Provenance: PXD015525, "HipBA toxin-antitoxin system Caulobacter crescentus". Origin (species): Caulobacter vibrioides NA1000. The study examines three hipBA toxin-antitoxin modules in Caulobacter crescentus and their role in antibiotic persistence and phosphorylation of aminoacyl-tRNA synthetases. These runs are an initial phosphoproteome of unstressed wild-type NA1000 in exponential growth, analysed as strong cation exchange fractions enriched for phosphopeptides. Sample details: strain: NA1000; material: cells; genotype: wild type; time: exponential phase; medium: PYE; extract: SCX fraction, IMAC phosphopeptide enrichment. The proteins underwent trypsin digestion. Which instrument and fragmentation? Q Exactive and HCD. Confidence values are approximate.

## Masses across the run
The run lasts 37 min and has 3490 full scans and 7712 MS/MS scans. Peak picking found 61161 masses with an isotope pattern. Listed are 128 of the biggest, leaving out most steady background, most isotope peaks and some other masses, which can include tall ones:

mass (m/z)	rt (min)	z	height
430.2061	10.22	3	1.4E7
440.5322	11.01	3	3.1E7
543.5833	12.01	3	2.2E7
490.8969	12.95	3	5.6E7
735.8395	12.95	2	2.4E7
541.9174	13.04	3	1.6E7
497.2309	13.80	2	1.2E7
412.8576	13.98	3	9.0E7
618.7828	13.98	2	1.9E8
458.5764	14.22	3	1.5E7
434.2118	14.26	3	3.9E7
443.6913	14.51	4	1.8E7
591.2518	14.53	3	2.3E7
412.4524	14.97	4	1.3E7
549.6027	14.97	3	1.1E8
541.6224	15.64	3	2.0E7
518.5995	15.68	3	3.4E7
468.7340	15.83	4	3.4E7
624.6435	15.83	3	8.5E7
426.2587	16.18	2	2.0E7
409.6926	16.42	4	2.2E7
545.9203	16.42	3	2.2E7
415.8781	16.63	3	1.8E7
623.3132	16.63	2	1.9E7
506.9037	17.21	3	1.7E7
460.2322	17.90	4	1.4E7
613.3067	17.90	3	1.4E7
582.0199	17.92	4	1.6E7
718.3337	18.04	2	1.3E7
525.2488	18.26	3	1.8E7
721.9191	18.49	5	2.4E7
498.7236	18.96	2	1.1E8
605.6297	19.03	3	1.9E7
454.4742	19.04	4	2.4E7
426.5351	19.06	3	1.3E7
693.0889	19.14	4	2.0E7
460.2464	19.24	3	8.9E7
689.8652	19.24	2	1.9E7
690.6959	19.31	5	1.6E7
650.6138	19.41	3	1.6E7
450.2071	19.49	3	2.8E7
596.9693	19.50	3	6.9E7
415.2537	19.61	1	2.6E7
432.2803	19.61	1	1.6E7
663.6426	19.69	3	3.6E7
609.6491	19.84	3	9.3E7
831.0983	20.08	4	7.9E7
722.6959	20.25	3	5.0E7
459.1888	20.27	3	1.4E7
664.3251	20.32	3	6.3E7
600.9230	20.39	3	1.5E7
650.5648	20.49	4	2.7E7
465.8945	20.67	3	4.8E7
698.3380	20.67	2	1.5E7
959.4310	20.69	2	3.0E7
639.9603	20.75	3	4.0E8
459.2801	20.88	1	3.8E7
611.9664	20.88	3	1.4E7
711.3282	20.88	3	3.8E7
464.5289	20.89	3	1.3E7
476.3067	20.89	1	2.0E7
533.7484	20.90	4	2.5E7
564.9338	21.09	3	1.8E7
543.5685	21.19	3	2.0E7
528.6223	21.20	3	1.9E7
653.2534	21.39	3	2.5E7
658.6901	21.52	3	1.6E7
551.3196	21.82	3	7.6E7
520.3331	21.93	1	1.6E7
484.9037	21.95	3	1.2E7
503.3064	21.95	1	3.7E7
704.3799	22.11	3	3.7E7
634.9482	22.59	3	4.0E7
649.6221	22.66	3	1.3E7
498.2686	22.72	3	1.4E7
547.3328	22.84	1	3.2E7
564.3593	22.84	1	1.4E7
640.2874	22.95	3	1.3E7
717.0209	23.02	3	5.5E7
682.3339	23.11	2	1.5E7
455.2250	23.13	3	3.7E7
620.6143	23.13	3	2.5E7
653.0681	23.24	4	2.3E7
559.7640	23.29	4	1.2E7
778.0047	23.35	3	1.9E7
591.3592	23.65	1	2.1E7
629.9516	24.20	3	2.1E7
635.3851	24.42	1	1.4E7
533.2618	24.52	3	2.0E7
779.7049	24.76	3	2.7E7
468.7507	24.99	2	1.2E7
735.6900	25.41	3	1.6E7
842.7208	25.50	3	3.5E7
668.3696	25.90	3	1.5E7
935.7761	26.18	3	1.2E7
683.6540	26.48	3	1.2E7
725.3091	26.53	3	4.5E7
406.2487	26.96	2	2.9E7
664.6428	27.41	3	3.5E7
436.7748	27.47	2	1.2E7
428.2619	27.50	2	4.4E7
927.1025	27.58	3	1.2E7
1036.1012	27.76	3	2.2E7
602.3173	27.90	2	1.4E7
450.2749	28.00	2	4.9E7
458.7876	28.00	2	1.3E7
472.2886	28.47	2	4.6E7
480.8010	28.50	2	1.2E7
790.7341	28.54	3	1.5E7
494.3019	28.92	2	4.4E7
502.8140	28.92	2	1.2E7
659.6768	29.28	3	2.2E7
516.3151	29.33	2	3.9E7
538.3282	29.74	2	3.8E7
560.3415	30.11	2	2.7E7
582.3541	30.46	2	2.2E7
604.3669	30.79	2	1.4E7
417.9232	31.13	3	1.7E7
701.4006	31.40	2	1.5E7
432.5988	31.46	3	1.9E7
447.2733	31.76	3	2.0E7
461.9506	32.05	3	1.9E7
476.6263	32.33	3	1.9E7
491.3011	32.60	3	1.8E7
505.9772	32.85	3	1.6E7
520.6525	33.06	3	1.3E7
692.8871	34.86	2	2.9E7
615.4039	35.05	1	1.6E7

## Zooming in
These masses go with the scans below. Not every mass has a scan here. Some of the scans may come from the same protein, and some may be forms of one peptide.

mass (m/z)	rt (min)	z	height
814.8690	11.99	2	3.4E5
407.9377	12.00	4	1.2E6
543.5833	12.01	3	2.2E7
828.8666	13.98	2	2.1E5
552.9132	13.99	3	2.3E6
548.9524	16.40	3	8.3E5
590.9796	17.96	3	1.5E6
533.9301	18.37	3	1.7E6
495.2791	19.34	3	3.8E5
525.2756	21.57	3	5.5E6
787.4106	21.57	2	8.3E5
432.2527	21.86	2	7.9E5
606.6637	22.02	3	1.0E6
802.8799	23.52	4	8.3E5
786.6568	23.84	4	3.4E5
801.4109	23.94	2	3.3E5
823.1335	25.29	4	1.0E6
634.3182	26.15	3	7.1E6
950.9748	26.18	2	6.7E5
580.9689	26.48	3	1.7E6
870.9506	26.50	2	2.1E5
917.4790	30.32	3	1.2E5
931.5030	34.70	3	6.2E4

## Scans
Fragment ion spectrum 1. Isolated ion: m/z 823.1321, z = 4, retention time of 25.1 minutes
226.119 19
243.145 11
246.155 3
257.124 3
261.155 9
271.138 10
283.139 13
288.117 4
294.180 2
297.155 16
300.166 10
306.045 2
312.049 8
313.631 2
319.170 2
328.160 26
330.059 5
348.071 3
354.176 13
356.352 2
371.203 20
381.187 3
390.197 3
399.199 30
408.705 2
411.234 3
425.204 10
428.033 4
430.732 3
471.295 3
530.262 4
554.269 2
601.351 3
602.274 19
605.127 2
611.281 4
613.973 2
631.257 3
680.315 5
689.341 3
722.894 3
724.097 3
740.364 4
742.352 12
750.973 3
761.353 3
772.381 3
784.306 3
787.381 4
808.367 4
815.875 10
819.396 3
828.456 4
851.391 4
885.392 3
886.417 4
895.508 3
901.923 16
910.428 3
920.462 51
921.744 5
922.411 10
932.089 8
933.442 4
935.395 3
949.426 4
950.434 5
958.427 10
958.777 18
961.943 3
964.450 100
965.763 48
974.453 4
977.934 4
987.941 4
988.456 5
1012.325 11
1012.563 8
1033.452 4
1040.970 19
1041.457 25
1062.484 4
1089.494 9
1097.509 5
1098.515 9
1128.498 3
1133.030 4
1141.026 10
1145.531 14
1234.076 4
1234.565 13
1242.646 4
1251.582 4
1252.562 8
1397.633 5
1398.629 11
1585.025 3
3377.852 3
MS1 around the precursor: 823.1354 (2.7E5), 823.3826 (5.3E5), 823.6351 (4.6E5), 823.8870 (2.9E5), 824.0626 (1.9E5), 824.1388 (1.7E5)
Interpreted peaks: y2 at 261.155 | y3 at 390.197 | y5 at 602.274 | y7 at 787.381 | y13 2+ at 815.875 | y14 2+ at 851.391 | y15 2+ at 901.923 | y17 2+ at 1040.970 | y18 2+ at 1097.509 | y19 2+ at 1141.026 | y20 2+ at 1234.076 | y23 2+ at 1397.633 | y23 3+ at 932.089 | y24 3+ at 964.450 | b4 at 271.138 | b5 at 328.160 | b6 at 399.199 | y2-H2O at 243.145 | y16-H2O 2+ at 950.434 | b6-H2O at 381.187 | a5 at 300.166 | a6 at 371.203 | GAP internal at 226.119 | GAAG internal at 257.124 | DTA internal at 288.117 | AGAP internal at 297.155 | PPTE internal at 425.204 | PPTEW internal at 611.281
Candidate: AGAAGAPPTEWSLYDTAYTERYMGKPDENK
Reliability: 99%
Source protein: Xaa-pro dipeptidyl-peptidase (CCNA_02237, A0A0H3CBJ5)

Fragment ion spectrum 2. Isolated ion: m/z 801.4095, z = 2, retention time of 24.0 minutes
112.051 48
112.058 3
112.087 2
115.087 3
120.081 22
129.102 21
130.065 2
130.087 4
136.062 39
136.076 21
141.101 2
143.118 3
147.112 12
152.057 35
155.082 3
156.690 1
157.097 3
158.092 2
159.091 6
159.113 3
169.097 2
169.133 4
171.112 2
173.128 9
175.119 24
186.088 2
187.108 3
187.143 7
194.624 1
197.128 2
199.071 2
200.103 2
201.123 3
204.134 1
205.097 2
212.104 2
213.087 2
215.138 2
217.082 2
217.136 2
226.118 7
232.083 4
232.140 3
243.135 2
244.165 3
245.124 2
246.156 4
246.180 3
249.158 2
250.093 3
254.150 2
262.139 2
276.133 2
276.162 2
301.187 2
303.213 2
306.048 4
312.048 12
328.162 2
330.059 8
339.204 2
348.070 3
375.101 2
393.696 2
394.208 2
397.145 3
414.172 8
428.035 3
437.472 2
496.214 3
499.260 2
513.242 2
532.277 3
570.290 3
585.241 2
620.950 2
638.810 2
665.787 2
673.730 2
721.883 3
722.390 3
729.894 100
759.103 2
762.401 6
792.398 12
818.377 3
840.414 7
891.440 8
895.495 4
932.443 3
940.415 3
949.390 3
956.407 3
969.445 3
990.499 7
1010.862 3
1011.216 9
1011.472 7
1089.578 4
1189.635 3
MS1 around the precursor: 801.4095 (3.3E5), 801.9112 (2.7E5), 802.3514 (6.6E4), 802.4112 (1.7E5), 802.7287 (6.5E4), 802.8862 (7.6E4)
Interpreted peaks: y1 at 175.119 | y7 at 762.401 | y8 at 891.440 | y9 at 990.499 | y10 at 1089.578 | y13 2+ at 729.894 | b3 at 414.172 | b4 at 513.242 | b7 at 840.414 | y1-NH3 at 158.092 | y2-NH3 at 245.124 | b3-NH3 at 397.145 | b4-NH3 at 496.214 | precursor-H2O 2+ at 792.398 | imm(R-NH3) at 112.087
Candidate: [+27.9949]-DNRVVVEGVNMVSR
Reliability: 90%
Source protein: Large ribosomal subunit protein uL24 (rplX, B8H4E5)

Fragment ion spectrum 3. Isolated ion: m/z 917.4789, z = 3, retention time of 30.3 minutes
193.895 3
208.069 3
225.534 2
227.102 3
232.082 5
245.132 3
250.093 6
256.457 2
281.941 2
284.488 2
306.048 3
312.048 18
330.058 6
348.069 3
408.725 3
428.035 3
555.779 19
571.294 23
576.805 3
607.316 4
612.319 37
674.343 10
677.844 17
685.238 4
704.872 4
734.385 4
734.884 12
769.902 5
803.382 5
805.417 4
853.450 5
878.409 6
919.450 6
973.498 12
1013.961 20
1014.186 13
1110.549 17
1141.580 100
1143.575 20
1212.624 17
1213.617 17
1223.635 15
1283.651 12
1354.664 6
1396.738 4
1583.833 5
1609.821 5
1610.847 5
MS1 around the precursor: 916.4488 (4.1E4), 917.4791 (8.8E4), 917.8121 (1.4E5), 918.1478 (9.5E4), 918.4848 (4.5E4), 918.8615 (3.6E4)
Interpreted peaks: y6 at 674.343 | y7 at 803.382 | y9 at 973.498 | y11 at 1141.580 | y11 2+ at 571.294 | y12 at 1212.624 | y13 at 1283.651 | y14 at 1396.738 | b8 at 853.450 | b10 at 1110.549 | b10 2+ at 555.779 | b11 at 1223.635 | b11 2+ at 612.319 | b12 at 1354.664 | b12 2+ at 677.844 | b13 2+ at 734.385 | b14 2+ at 769.902 | b15 at 1609.821 | b15 2+ at 805.417 | PE internal at 227.102 | IM internal at 245.132 | y12 isotope at 1213.617
Candidate: ANATRPEIEQIMLAAPAGLEGEALER
Reliability: 90%
Source protein: Glutamate synthase [NADPH] large chain (gltB, A0A0H3CDU5)

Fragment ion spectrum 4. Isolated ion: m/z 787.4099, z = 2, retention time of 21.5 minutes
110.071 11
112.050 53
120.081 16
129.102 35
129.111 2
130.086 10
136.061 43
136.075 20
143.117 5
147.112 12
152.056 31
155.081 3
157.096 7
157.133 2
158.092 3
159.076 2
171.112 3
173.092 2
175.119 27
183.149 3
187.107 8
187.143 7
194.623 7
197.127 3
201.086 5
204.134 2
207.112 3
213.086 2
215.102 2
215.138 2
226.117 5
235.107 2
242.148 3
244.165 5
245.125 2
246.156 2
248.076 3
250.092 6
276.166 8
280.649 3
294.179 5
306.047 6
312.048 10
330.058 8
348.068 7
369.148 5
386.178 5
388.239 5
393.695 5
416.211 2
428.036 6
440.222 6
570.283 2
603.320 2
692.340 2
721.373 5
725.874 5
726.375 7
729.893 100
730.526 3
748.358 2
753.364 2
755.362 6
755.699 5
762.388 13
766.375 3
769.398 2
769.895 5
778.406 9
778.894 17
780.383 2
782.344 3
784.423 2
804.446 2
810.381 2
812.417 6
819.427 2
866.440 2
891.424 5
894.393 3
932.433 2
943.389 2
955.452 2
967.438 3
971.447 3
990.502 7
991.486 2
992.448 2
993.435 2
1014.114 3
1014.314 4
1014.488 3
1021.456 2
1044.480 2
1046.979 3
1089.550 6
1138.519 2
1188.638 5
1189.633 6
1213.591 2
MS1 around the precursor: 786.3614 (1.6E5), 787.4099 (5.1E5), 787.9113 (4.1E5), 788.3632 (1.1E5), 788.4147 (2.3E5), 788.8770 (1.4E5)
Against scan 2, the neutral mass is about 28.00 Da lighter. Recurring here: that scan's y1, y7, y8, y9 and y13 2+. Shifted by that mass: that scan's b3 to 386.178, b7 to 812.417.
Interpreted peaks: y1 at 175.119 | y7 at 762.388 | y8 at 891.424 | y9 at 990.502 | y11 at 1188.638 | y13 2+ at 729.893 | b3 at 386.178 | b7 at 812.417 | b11 at 1213.591 | y1-NH3 at 158.092 | y2-NH3 at 245.125 | y13-NH3 2+ at 721.373 | b3-NH3 at 369.148 | a7 at 784.423 | precursor-H2O 2+ at 778.406 | precursor-NH3 2+ at 778.894 | y11 isotope at 1189.633
Candidate: DNRVVVEGVNMVSR
Reliability: 99%
Source protein: Large ribosomal subunit protein uL24 (rplX, B8H4E5)

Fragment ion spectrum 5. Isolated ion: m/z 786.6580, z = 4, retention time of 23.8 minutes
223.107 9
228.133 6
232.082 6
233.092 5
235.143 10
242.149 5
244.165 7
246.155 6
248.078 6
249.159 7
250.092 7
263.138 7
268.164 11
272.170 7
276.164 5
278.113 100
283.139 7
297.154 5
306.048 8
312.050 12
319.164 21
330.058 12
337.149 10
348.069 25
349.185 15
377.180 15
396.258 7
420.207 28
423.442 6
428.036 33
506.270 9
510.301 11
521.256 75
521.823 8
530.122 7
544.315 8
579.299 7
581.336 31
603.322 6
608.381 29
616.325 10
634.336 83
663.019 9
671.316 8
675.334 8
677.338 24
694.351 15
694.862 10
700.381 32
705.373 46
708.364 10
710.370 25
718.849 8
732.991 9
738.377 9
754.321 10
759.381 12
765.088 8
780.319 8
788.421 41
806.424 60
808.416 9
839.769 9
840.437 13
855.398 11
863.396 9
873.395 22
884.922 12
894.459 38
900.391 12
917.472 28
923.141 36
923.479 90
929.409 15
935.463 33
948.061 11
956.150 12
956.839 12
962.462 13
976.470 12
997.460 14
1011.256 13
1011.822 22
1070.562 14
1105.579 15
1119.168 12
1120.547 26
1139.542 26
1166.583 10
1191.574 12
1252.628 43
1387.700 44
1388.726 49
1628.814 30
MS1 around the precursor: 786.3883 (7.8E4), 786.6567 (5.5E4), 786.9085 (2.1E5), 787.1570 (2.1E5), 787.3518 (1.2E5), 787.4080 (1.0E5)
Interpreted peaks: y3 at 319.164 | y4 at 420.207 | y5 at 521.256 | y6 at 634.336 | y7 at 705.373 | y8 at 806.424 | y9 at 935.463 | y12 at 1120.547 | y13 at 1191.574 | y15 at 1387.700 | y15 2+ at 694.351 | y24 3+ at 839.769 | y26 3+ at 923.141 | y27 3+ at 956.150 | b3 at 278.113 | b4 at 377.180 | b9 at 997.460 | b14 at 1628.814 | y6-H2O at 616.325 | y8-H2O at 788.421 | a4 at 349.185 | NL internal at 228.133 | YV-CO internal at 235.143 | YV internal at 263.138 | PVA internal at 268.164 | KPVA internal at 396.258 | SYVR internal at 506.270 | y26 3+ isotope at 923.479
Candidate: GGYVSYVRDQNLYIKPVAGGAETALTTDGK
Reliability: 99%
Source protein: Xaa-pro dipeptidyl-peptidase (CCNA_02237, A0A0H3CBJ5)

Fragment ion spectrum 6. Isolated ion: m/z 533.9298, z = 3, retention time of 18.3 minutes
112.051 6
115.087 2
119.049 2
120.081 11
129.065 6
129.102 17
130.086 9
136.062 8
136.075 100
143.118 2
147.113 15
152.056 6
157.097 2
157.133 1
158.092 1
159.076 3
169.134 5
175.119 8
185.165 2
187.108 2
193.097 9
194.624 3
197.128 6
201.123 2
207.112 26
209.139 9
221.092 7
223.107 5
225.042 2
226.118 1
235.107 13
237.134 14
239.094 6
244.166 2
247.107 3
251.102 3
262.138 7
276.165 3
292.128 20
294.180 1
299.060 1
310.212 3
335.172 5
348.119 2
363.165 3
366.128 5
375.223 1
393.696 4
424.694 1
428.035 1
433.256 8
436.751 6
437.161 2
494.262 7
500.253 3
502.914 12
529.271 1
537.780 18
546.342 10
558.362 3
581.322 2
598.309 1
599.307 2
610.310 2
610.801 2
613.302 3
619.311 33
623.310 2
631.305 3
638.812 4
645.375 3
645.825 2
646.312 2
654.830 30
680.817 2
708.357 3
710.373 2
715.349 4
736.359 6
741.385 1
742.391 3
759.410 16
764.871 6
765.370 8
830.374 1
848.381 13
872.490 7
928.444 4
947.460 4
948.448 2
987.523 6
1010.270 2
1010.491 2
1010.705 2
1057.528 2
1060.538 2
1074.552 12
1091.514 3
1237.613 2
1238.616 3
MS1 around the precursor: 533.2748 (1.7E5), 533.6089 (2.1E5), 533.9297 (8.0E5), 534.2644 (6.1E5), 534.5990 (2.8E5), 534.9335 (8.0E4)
Interpreted peaks: y1 at 147.113 | y2 at 262.138 | y3 at 375.223 | y6 at 759.410 | y7 at 872.490 | y7 2+ at 436.751 | y8 at 987.523 | y8 2+ at 494.262 | y9 at 1074.552 | y9 2+ at 537.780 | y10 at 1237.613 | y10 2+ at 619.311 | y11 2+ at 654.830 | y12 2+ at 736.359 | y13 2+ at 764.871 | b2 at 129.065 | b3 at 292.128 | b4 at 363.165 | y1-H2O at 129.102 | y1-NH3 at 130.086 | y9-NH3 at 1057.528 | y9-NH3 2+ at 529.271 | y10-H2O 2+ at 610.310 | y10-NH3 2+ at 610.801 | y11-H2O 2+ at 645.825 | y11-NH3 2+ at 646.312 | a4 at 335.172 | GY-CO internal at 193.097 | YA-CO internal at 207.112 | GY internal at 221.092 | YS-CO internal at 223.107 | YA internal at 235.107 | YS internal at 251.102 | YSD-H2O internal at 348.119 | YSD internal at 366.128 | imm(Y) at 136.075 | y13 2+ isotope at 765.370 | y10 isotope at 1238.616
Candidate: AGYAYSDINNRIDK
Reliability: 50%
Next best: AGYAYSDINNRLDK (confidence 50%)
The I/L forms fit the peaks equally well.
Source protein: Xaa-pro dipeptidyl-peptidase (CCNA_02237, A0A0H3CBJ5)

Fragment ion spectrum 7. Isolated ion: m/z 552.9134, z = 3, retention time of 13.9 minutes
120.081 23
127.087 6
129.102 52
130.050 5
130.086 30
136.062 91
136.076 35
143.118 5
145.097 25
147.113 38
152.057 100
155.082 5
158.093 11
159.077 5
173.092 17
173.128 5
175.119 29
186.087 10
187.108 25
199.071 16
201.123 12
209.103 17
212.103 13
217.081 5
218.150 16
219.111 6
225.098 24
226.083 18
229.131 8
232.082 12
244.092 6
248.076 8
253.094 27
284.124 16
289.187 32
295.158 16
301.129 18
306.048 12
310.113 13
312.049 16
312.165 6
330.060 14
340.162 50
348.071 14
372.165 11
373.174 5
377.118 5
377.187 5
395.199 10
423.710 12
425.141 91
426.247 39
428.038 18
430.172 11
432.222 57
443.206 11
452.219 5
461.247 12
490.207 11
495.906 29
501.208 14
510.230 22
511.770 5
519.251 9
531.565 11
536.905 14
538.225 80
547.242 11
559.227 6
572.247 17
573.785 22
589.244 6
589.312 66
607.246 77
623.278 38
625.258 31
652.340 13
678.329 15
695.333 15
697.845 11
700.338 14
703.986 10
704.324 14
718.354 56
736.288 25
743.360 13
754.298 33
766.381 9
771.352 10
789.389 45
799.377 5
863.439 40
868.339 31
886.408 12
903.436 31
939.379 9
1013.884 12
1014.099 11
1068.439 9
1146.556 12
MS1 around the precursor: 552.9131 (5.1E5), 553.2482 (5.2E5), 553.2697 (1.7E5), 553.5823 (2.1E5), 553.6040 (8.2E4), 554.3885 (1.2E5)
Interpreted peaks: y1 at 147.113 | y2 at 218.150 | y3 at 289.187 | y3 2+ at 145.097 | y4 at 426.247 | y5 at 589.312 | y5 2+ at 295.158 | y6 at 718.354 | y7 at 789.389 | y7 2+ at 395.199 | y8 at 903.436 | y8 2+ at 452.219 | y14 2+ at 771.352 | b2 at 253.094 | b3 at 310.113 | b4 at 425.141 | b5 at 538.225 | b6 at 625.258 | b7 at 754.298 | b8 at 868.339 | b9 at 939.379 | y1-H2O at 129.102 | y1-NH3 at 130.086 | y2-NH3 at 201.123 | y6-H2O at 700.338 | y8-NH3 at 886.408 | b6-H2O at 607.246 | b7-H2O at 736.288 | a2 at 225.098 | a5 at 510.230 | precursor-NH3 3+ at 547.242 | NA-CO internal at 158.093 | NA internal at 186.087 | SE-H2O internal at 199.071 | HA internal at 209.103 | SE internal at 217.081 | EN-H2O internal at 226.083 | EN internal at 244.092 | YH internal at 301.129 | YHA internal at 372.165 | GDLS internal at 373.174 | EYH internal at 430.172 | YHAA internal at 443.206 | AEYH internal at 501.208 | imm(Y) at 136.076
Candidate: [+27.9949]-SHGDLSENAEYHAAK
Reliability: 85%
Source protein: Transcription elongation factor GreA (greA, B8H1V7)

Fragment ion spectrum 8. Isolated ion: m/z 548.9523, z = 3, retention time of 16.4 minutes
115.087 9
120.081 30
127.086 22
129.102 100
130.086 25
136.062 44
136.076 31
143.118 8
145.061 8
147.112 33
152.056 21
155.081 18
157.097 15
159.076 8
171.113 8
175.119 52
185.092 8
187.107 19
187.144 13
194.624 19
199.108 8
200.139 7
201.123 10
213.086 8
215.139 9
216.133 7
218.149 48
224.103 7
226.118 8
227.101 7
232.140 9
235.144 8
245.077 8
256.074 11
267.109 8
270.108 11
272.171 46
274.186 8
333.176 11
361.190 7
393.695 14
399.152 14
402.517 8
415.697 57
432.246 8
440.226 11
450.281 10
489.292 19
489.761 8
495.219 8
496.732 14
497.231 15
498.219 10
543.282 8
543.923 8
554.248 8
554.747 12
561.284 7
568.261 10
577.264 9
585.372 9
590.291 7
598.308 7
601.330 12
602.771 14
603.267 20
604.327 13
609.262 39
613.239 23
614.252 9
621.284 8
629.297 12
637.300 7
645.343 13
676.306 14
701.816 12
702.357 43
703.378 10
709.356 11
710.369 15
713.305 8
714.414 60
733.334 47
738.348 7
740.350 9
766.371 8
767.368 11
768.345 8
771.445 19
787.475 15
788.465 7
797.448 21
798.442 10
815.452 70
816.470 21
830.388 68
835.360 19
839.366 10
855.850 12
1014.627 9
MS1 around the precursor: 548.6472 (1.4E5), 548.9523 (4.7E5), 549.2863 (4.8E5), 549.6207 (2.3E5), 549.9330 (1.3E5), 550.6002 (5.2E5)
Interpreted peaks: y1 at 147.112 | y2 at 218.149 | y3 at 333.176 | y4 at 432.246 | y5 at 561.284 | y7 at 733.334 | y8 at 830.388 | y8 2+ at 415.697 | b2 at 215.139 | b5 at 585.372 | b6 at 714.414 | y1-H2O at 129.102 | y1-NH3 at 130.086 | y2-H2O at 200.139 | y2-NH3 at 201.123 | y12-NH3 2+ at 629.297 | b7-H2O at 797.448 | a2 at 187.144 | PGD internal at 270.108 | PGDE internal at 399.152 | PGDEV internal at 498.219
Candidate: ITRLTETPGDEVDAK
Reliability: 99%
Source protein: Xaa-pro dipeptidyl-peptidase (CCNA_02237, A0A0H3CBJ5)

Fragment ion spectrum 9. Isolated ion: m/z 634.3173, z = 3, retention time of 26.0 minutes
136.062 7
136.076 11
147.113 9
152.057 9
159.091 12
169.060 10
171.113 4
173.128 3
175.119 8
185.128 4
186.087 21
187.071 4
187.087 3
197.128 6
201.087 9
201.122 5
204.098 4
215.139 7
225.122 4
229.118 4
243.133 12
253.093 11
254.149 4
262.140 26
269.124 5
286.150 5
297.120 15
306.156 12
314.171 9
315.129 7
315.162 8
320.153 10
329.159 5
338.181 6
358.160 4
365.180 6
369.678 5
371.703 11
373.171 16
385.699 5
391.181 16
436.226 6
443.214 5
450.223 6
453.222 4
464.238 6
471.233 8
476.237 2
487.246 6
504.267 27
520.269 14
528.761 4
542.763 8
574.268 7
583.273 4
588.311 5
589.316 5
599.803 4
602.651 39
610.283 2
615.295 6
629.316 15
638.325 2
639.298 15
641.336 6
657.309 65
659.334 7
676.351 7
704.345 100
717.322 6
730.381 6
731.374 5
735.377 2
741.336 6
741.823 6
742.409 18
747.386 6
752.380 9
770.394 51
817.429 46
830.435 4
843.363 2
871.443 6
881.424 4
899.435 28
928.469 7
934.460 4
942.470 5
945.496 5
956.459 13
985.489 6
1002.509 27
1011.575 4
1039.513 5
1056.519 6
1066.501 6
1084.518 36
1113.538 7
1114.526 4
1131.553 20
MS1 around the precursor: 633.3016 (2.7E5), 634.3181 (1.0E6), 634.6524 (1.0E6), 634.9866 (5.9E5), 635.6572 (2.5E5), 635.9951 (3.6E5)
Interpreted peaks: y1 at 147.113 | y2 at 262.140 | y3 at 391.181 | y4 at 504.267 | y6 at 704.345 | y7 at 817.429 | y8 at 945.496 | y9 at 1002.509 | y10 at 1131.553 | b2 at 286.150 | b4 at 471.233 | b5 at 657.309 | b5 2+ at 329.159 | b6 at 770.394 | b6 2+ at 385.699 | b7 at 899.435 | b7 2+ at 450.223 | b8 at 956.459 | b9 at 1084.518 | b9 2+ at 542.763 | y3-H2O at 373.171 | y3-H2O 2+ at 187.087 | y5-H2O at 615.295 | y8-NH3 at 928.469 | y8-H2O 2+ at 464.238 | y9-NH3 at 985.489 | y10-H2O at 1113.538 | y10-NH3 at 1114.526 | b2-NH3 at 269.124 | b4-H2O at 453.222 | b5-H2O at 639.298 | b5-H2O 2+ at 320.153 | b6-H2O at 752.380 | b7-H2O at 881.424 | b9-H2O at 1066.501 | a5 at 629.316 | a7 at 871.443 | a9 at 1056.519 | EG-H2O internal at 169.060 | IA internal at 185.128 | QG internal at 186.087 | EG internal at 187.071 | AE internal at 201.087 | IE-CO internal at 215.139 | IE-H2O internal at 225.122 | IE internal at 243.133 | EGQ-H2O internal at 297.120 | IAE internal at 314.171 | EGQ internal at 315.129 | IED internal at 358.160 | AEIE internal at 443.214 | imm(W) at 159.091
Candidate: ERQGWIEGQIAEIEDK
Reliability: 99%
Source protein: Transcription elongation factor GreA (greA, B8H1V7)

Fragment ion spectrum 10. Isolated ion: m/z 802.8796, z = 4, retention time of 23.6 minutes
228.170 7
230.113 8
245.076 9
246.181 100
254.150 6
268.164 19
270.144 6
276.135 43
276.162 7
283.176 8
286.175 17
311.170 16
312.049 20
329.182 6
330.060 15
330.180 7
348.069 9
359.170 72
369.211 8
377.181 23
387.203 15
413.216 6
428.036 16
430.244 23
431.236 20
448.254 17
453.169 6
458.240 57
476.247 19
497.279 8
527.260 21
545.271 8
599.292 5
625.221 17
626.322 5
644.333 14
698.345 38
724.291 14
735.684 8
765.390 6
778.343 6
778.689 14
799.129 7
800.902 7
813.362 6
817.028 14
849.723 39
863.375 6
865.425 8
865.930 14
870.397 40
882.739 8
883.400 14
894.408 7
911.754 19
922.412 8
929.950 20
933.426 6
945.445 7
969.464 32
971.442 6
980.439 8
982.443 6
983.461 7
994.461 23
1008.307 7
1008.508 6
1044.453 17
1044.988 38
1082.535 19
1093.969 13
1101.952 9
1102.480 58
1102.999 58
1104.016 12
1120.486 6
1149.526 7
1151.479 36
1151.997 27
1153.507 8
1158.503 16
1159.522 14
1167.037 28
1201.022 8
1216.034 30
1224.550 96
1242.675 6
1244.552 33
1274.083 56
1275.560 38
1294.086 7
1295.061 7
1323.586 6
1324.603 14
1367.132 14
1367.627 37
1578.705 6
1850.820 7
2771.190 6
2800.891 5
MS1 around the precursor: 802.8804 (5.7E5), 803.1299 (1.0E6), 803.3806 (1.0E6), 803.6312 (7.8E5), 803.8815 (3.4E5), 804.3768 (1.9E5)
Interpreted peaks: y2 at 246.181 | y6 at 698.345 | y7 at 813.362 | y8 at 870.397 | y9 at 969.464 | y10 at 1082.535 | y13 2+ at 765.390 | y14 2+ at 800.902 | y15 2+ at 865.425 | y16 2+ at 929.950 | y17 2+ at 994.461 | y18 2+ at 1044.988 | y20 2+ at 1167.037 | y20 3+ at 778.343 | y21 2+ at 1224.550 | y22 2+ at 1274.083 | y22 3+ at 849.723 | y23 2+ at 1323.586 | y23 3+ at 882.739 | y24 2+ at 1367.132 | y24 3+ at 911.754 | b3 at 276.135 | b4 at 377.181 | b5 at 476.247 | b24 2+ at 1324.603 | b24 3+ at 883.400 | y2-H2O at 228.170 | y20-NH3 2+ at 1158.503 | y21-NH3 2+ at 1216.034 | b4-H2O at 359.170 | b5-H2O at 458.240 | b6-H2O at 545.271 | b7-H2O at 644.333 | a5 at 448.254 | GAT internal at 230.113 | DE internal at 245.076 | VSV-H2O internal at 268.164 | VSV internal at 286.175 | GATV internal at 329.182 | DHEA internal at 453.169 | y15 2+ isotope at 865.930 | y24 2+ isotope at 1367.627
Candidate: FGATVSVVDEDTEEEARYQIVGDHEADVK
Reliability: 99%
Source protein: Transcription elongation factor GreA (greA, B8H1V7)

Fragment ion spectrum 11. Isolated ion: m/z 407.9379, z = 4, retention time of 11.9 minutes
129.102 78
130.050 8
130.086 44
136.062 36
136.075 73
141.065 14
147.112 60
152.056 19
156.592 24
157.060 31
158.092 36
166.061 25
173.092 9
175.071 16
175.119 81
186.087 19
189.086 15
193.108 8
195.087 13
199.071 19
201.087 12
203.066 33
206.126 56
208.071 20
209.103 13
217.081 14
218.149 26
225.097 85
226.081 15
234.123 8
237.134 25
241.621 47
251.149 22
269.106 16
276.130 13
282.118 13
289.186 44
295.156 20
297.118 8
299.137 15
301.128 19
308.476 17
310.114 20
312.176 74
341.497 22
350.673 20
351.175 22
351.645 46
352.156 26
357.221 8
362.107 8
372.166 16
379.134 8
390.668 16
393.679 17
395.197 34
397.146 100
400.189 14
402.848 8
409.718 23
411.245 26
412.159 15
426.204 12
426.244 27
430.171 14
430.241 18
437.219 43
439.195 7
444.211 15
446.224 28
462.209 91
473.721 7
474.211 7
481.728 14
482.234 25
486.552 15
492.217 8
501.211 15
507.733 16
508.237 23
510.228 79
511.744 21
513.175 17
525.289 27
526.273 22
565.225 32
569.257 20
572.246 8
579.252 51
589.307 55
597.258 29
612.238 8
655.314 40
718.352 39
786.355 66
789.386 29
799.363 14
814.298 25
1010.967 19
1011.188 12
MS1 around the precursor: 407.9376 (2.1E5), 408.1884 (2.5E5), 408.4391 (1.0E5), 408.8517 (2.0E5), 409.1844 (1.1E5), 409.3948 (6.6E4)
Against scan 7, this peptide measures about 28.00 Da lighter. The peaks in common include scan 7's y2, y3, y4, y5, y5 2+, y6, y7 and y7 2+. Shifted by that mass: scan 7's b2 to 225.097, b3 to 282.118, b4 to 397.146, b5 to 510.228, b6 to 597.258.
Interpreted peaks: y1 at 147.112 | y2 at 218.149 | y3 at 289.186 | y4 at 426.244 | y5 at 589.307 | y5 2+ at 295.156 | y6 at 718.352 | y7 at 789.386 | y7 2+ at 395.197 | b2 at 225.097 | b3 at 282.118 | b4 at 397.146 | b5 at 510.228 | b6 at 597.258 | b6 2+ at 299.137 | y1-H2O at 129.102 | y1-NH3 at 130.086 | y6-H2O 2+ at 350.673 | y9-H2O 2+ at 507.733 | b4-H2O at 379.134 | b5-H2O at 492.217 | b6-H2O at 579.252 | b8-NH3 2+ at 412.159 | a5 at 482.234 | HGD internal at 310.114 | YHA internal at 372.166 | EYH internal at 430.171 | LSEN internal at 444.211 | AEYH internal at 501.211 | imm(Y) at 136.075
Candidate: SHGDLSENAEYHAAK
Reliability: 99%
Source protein: Transcription elongation factor GreA (greA, B8H1V7)
Apparently also in the isolation window: SDVHMEDVHR, 3+, precursor 408.85. Ions: y1 at 175.119 | b2 at 203.066 | y2 at 312.176 | y3 at 411.245 | b4 at 439.195 | y4 at 526.273 | y5 at 655.314 | y6 at 786.355 | b7 at 814.298

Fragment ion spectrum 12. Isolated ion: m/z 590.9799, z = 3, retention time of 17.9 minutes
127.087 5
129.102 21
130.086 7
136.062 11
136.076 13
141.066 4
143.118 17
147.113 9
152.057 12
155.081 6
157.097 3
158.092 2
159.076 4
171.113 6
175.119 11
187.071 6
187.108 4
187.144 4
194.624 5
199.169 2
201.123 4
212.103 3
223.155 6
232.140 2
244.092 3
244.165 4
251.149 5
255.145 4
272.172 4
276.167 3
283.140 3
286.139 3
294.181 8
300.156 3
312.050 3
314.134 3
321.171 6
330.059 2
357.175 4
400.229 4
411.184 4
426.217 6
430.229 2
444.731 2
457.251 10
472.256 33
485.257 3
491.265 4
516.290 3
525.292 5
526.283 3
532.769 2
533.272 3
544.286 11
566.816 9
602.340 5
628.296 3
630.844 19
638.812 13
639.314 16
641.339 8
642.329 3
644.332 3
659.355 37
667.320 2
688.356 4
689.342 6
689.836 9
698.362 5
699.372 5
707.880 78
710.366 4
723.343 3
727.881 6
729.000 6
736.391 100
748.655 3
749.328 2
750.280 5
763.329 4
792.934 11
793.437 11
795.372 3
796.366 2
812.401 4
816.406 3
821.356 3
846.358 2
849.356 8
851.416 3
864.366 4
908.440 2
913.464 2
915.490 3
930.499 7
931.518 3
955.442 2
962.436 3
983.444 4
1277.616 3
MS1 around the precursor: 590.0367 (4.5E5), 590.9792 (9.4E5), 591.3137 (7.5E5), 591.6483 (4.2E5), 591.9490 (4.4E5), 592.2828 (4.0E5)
Interpreted peaks: y1 at 175.119 | y2 at 272.172 | y8 2+ at 516.290 | y9 2+ at 566.816 | y11 2+ at 630.844 | y12 2+ at 659.355 | y13 2+ at 707.880 | y14 2+ at 736.391 | y14 3+ at 491.265 | y15 2+ at 792.934 | b2 at 187.071 | b3 at 300.156 | b4 at 357.175 | b8 at 639.314 | y1-NH3 at 158.092 | y2-NH3 at 255.145 | y6-NH3 at 816.406 | y13-NH3 2+ at 699.372 | y14-NH3 2+ at 727.881 | a2 at 159.076 | GP-CO internal at 127.087 | IG-CO internal at 143.118 | GP internal at 155.081 | IG internal at 171.113 | TV internal at 201.123 | GPG internal at 212.103 | PGGA internal at 283.140 | DIG internal at 286.139 | imm(Y) at 136.076 | y15 2+ isotope at 793.437
Candidate: ADIGPGGATVVNQRYPR
Reliability: 99%
Source protein: Xaa-pro dipeptidyl-peptidase (CCNA_02237, A0A0H3CBJ5)

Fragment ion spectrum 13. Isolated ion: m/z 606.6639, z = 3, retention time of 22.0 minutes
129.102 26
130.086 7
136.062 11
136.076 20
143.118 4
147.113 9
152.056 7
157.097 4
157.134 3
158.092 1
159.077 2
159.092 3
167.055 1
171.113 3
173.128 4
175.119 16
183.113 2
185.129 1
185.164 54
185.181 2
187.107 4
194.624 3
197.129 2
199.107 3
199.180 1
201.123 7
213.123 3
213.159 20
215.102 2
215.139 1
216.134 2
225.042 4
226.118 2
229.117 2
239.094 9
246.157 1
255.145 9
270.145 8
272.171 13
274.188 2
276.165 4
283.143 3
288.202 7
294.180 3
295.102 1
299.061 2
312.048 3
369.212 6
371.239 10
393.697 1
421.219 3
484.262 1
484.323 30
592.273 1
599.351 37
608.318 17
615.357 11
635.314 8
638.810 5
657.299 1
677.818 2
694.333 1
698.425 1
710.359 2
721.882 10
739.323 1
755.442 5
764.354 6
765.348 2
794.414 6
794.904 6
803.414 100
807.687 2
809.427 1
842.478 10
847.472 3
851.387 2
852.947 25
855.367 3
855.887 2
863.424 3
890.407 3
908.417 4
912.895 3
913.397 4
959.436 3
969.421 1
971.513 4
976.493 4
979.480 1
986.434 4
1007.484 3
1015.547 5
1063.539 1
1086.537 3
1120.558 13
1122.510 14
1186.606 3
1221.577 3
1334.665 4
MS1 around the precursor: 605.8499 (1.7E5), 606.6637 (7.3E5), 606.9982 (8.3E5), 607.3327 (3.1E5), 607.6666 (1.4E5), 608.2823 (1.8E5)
Interpreted peaks: y1 at 175.119 | y2 at 272.171 | y3 at 371.239 | y4 at 484.323 | y5 at 599.351 | y6 at 698.425 | y7 at 755.442 | y8 at 842.478 | y9 at 971.513 | y10 at 1086.537 | y13 2+ at 721.882 | y14 2+ at 803.414 | y15 2+ at 852.947 | b2 at 213.159 | b7 at 847.472 | b9 at 1063.539 | b10 at 1120.558 | b12 at 1334.665 | y1-NH3 at 158.092 | y2-NH3 at 255.145 | y14-H2O 2+ at 794.414 | y14-NH3 2+ at 794.904 | b5-H2O at 615.357 | a2 at 185.164 | GV-CO internal at 129.102 | GV internal at 157.097 | VD-CO internal at 187.107 | VP internal at 197.129 | DI-CO internal at 201.123 | VD internal at 215.102 | DI internal at 229.117 | YTR internal at 421.219 | imm(Y) at 136.076
Candidate: IVYTRVDESGVDIVPR
Reliability: 99%
Source protein: Xaa-pro dipeptidyl-peptidase (CCNA_02237, A0A0H3CBJ5)

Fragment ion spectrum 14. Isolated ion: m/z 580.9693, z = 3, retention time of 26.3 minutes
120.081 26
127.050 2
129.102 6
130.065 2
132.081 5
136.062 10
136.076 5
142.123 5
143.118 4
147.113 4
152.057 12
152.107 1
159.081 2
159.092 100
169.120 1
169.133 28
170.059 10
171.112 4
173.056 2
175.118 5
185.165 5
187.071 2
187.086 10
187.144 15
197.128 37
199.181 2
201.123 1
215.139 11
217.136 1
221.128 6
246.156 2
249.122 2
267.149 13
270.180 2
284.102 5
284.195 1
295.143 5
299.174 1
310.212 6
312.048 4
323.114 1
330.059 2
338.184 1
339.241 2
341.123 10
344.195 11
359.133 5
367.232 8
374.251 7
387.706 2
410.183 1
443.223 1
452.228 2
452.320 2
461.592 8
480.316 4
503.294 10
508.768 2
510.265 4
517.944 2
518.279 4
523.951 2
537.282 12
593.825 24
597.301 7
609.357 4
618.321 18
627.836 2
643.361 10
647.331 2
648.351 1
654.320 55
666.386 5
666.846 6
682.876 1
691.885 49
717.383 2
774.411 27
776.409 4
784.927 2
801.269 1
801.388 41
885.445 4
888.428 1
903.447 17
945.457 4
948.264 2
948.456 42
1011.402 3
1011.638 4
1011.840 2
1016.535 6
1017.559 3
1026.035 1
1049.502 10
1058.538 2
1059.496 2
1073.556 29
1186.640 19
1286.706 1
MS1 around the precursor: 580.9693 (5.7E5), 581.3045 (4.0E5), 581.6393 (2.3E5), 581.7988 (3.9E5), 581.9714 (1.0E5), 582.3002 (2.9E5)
Interpreted peaks: y1 at 147.113 | y3 at 374.251 | y4 at 503.294 | y5 at 618.321 | y6 at 717.383 | y7 at 774.411 | y7 2+ at 387.706 | y8 at 903.447 | y8 2+ at 452.228 | y9 at 1016.535 | y9 2+ at 508.768 | y10 at 1073.556 | y10 2+ at 537.282 | y11 at 1186.640 | y11 2+ at 593.825 | y12 2+ at 643.361 | y13 2+ at 691.885 | y13 3+ at 461.592 | y14 2+ at 784.927 | b2 at 173.056 | b3 at 359.133 | y1-H2O at 129.102 | y8-H2O at 885.445 | y8-H2O 2+ at 443.223 | y13-H2O 2+ at 682.876 | y14-NH3 2+ at 776.409 | b3-H2O at 341.123 | IG-CO internal at 143.118 | PV-CO internal at 169.133 | IG internal at 171.112 | EG internal at 187.071 | PV internal at 197.128 | VIG internal at 270.180 | IGL internal at 284.195 | PVI internal at 310.212 | PVIG internal at 367.232 | PVIGL internal at 480.316 | PVIGLE internal at 609.357 | imm(W) at 159.092
Candidate: GDWPVIGLEGVDEARK
Reliability: 99%
Source protein: Xaa-pro dipeptidyl-peptidase (CCNA_02237, A0A0H3CBJ5)
Apparently also in the isolation window: LTFFGSYTAR, 2+, precursor 581.80. Ions: y1 at 175.118 | b2 at 215.139 | y2 at 246.156 | y4 at 510.265 | y5 at 597.301 | y6 at 654.320 | y7 at 801.388 | y8 at 948.456 | y9 at 1049.502

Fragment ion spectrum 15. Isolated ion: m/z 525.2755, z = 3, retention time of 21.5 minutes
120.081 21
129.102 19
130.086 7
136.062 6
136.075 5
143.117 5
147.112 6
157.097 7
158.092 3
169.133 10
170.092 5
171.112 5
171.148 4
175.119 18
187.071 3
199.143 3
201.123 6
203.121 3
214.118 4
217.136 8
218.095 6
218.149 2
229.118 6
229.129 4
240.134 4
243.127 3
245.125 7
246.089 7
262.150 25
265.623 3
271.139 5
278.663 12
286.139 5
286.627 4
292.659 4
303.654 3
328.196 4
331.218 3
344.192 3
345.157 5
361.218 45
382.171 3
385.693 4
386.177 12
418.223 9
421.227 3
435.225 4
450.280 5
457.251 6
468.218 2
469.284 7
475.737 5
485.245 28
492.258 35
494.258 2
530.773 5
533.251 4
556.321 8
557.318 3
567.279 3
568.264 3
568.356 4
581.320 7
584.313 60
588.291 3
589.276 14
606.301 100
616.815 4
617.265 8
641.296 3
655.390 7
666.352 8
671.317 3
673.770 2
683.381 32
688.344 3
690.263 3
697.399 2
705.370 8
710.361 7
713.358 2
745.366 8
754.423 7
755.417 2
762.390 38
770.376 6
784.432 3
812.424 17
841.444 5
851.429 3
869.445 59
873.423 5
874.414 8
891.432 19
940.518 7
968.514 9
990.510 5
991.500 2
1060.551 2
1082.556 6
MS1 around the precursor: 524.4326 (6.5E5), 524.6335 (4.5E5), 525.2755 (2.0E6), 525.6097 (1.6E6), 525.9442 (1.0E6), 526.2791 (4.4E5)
Same neutral mass as scan 4, at another charge and at about the same time. Recurring here: that scan's b3, b7, y1, y7, y8 and y9.
Interpreted peaks: y1 at 175.119 | y2 at 262.150 | y3 at 361.218 | y4 at 492.258 | y5 at 606.301 | y5 2+ at 303.654 | y6 at 705.370 | y7 at 762.390 | y8 at 891.432 | y9 at 990.510 | b3 at 386.177 | b4 at 485.245 | b4 2+ at 243.127 | b5 at 584.313 | b5 2+ at 292.659 | b6 at 683.381 | b7 at 812.424 | b8 at 869.445 | b8 2+ at 435.225 | b9 at 968.514 | b10 at 1082.556 | y1-NH3 at 158.092 | y2-NH3 at 245.125 | y3-NH3 at 344.192 | y5-H2O at 588.291 | y5-NH3 at 589.276 | y6-NH3 at 688.344 | y7-NH3 at 745.366 | y8-H2O at 873.423 | y8-NH3 at 874.414 | b4-NH3 at 468.218 | b6-NH3 at 666.352 | b8-H2O at 851.429 | a4 at 457.251 | a5 at 556.321 | a6 at 655.390 | a7 at 784.432 | a9 at 940.518 | GV-CO internal at 129.102 | GV internal at 157.097 | VV-CO internal at 171.148 | EG internal at 187.071 | VV internal at 199.143 | VE-CO internal at 201.123 | VN internal at 214.118 | NM-CO internal at 218.095 | VE internal at 229.118 | NM internal at 246.089 | GVN internal at 271.139 | VEG internal at 286.139 | VNM internal at 345.157 | NRVV internal at 469.284
Candidate: DNRVVVEGVNMVSR
Reliability: 99%
Source protein: Large ribosomal subunit protein uL24 (rplX, B8H4E5)

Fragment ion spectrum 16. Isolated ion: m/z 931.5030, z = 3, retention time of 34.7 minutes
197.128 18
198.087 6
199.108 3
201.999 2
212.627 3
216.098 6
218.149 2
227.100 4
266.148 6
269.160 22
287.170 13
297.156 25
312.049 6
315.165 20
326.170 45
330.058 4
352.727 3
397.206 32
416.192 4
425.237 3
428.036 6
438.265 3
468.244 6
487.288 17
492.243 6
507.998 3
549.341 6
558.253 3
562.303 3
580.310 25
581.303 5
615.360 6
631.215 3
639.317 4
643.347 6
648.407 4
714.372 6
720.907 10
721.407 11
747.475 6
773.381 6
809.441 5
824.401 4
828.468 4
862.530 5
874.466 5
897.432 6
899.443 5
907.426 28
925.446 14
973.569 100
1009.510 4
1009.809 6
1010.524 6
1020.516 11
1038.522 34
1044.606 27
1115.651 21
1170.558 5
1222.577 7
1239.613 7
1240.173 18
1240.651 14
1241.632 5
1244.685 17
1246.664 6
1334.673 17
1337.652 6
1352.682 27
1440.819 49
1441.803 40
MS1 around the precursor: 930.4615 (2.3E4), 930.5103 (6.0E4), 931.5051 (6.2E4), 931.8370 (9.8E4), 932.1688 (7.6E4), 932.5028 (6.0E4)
Interpreted peaks: y2 at 218.149 | y5 at 549.341 | y6 at 648.407 | y7 at 747.475 | y9 at 973.569 | y9 2+ at 487.288 | y10 at 1044.606 | y11 at 1115.651 | y12 at 1244.685 | y14 at 1440.819 | y14 2+ at 720.907 | b3 at 216.098 | b4 at 315.165 | b7 at 580.310 | b14 at 1352.682 | b3-H2O at 198.087 | b4-H2O at 297.156 | b7-H2O at 562.303 | b13-NH3 at 1222.577 | b14-H2O at 1334.673 | a4 at 287.170 | VP internal at 197.128 | PE-CO internal at 199.108 | PE internal at 227.100 | PPA internal at 266.148 | PVE internal at 326.170 | PVEA internal at 397.206 | PEVV internal at 425.237 | PVEAA internal at 468.244 | PPAPE internal at 492.243 | PPAPEF internal at 639.317 | PEVVAF internal at 643.347 | y14 2+ isotope at 721.407
Candidate: AGSVPPAPEFGQTLPVEAAPEVVAFLAK
Reliability: 90%
Source protein: Putative NAD(P)H nitroreductase (CCNA_02736, A0A0H3CCZ5)

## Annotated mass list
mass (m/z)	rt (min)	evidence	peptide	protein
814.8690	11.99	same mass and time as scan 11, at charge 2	SHGDLSENAEYHAAK	greA
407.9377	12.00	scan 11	SHGDLSENAEYHAAK	greA
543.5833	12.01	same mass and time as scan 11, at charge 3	SHGDLSENAEYHAAK	greA
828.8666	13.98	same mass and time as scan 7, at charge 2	[+27.9949]-SHGDLSENAEYHAAK	greA
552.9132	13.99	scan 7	[+27.9949]-SHGDLSENAEYHAAK	greA
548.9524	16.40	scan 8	ITRLTETPGDEVDAK	Xaa-pro dipeptidyl-peptidase (A0A0H3CBJ5)
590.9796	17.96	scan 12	ADIGPGGATVVNQRYPR	Xaa-pro dipeptidyl-peptidase (A0A0H3CBJ5)
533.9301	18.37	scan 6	AGYAYSDINNRIDK (I or L uncertain)	Xaa-pro dipeptidyl-peptidase (A0A0H3CBJ5)
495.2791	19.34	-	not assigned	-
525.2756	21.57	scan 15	DNRVVVEGVNMVSR	rplX
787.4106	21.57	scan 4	DNRVVVEGVNMVSR	rplX
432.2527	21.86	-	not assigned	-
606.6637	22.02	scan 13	IVYTRVDESGVDIVPR	Xaa-pro dipeptidyl-peptidase (A0A0H3CBJ5)
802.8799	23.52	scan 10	FGATVSVVDEDTEEEARYQIVGDHEADVK	greA
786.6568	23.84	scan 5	GGYVSYVRDQNLYIKPVAGGAETALTTDGK	Xaa-pro dipeptidyl-peptidase (A0A0H3CBJ5)
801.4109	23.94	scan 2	[+27.9949]-DNRVVVEGVNMVSR	rplX
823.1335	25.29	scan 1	AGAAGAPPTEWSLYDTAYTERYMGKPDENK	Xaa-pro dipeptidyl-peptidase (A0A0H3CBJ5)
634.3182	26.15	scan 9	ERQGWIEGQIAEIEDK	greA
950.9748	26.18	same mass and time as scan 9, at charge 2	ERQGWIEGQIAEIEDK	greA
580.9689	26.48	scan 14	GDWPVIGLEGVDEARK	Xaa-pro dipeptidyl-peptidase (A0A0H3CBJ5)
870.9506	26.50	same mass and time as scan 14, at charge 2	GDWPVIGLEGVDEARK	Xaa-pro dipeptidyl-peptidase (A0A0H3CBJ5)
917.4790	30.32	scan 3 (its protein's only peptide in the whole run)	ANATRPEIEQIMLAAPAGLEGEALER	gltB (rests on one peptide)
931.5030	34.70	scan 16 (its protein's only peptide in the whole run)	AGSVPPAPEFGQTLPVEAAPEVVAFLAK	Putative NAD(P)H nitroreductase (A0A0H3CCZ5) (rests on one peptide)

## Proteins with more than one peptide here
- Scans 1, 5, 6, 8, 12, 13 and 14: 7 peptides of Xaa-pro dipeptidyl-peptidase (CCNA_02237, A0A0H3CBJ5). These scans cover residues 141-155, 160-189, 220-252, 375-390 and 622-665 of its 738 residues.
- Scans 7, 9, 10 and 11: 3 peptides of Transcription elongation factor GreA (greA, B8H1V7). These scans cover residues 38-68 and 87-115 of its 157 residues.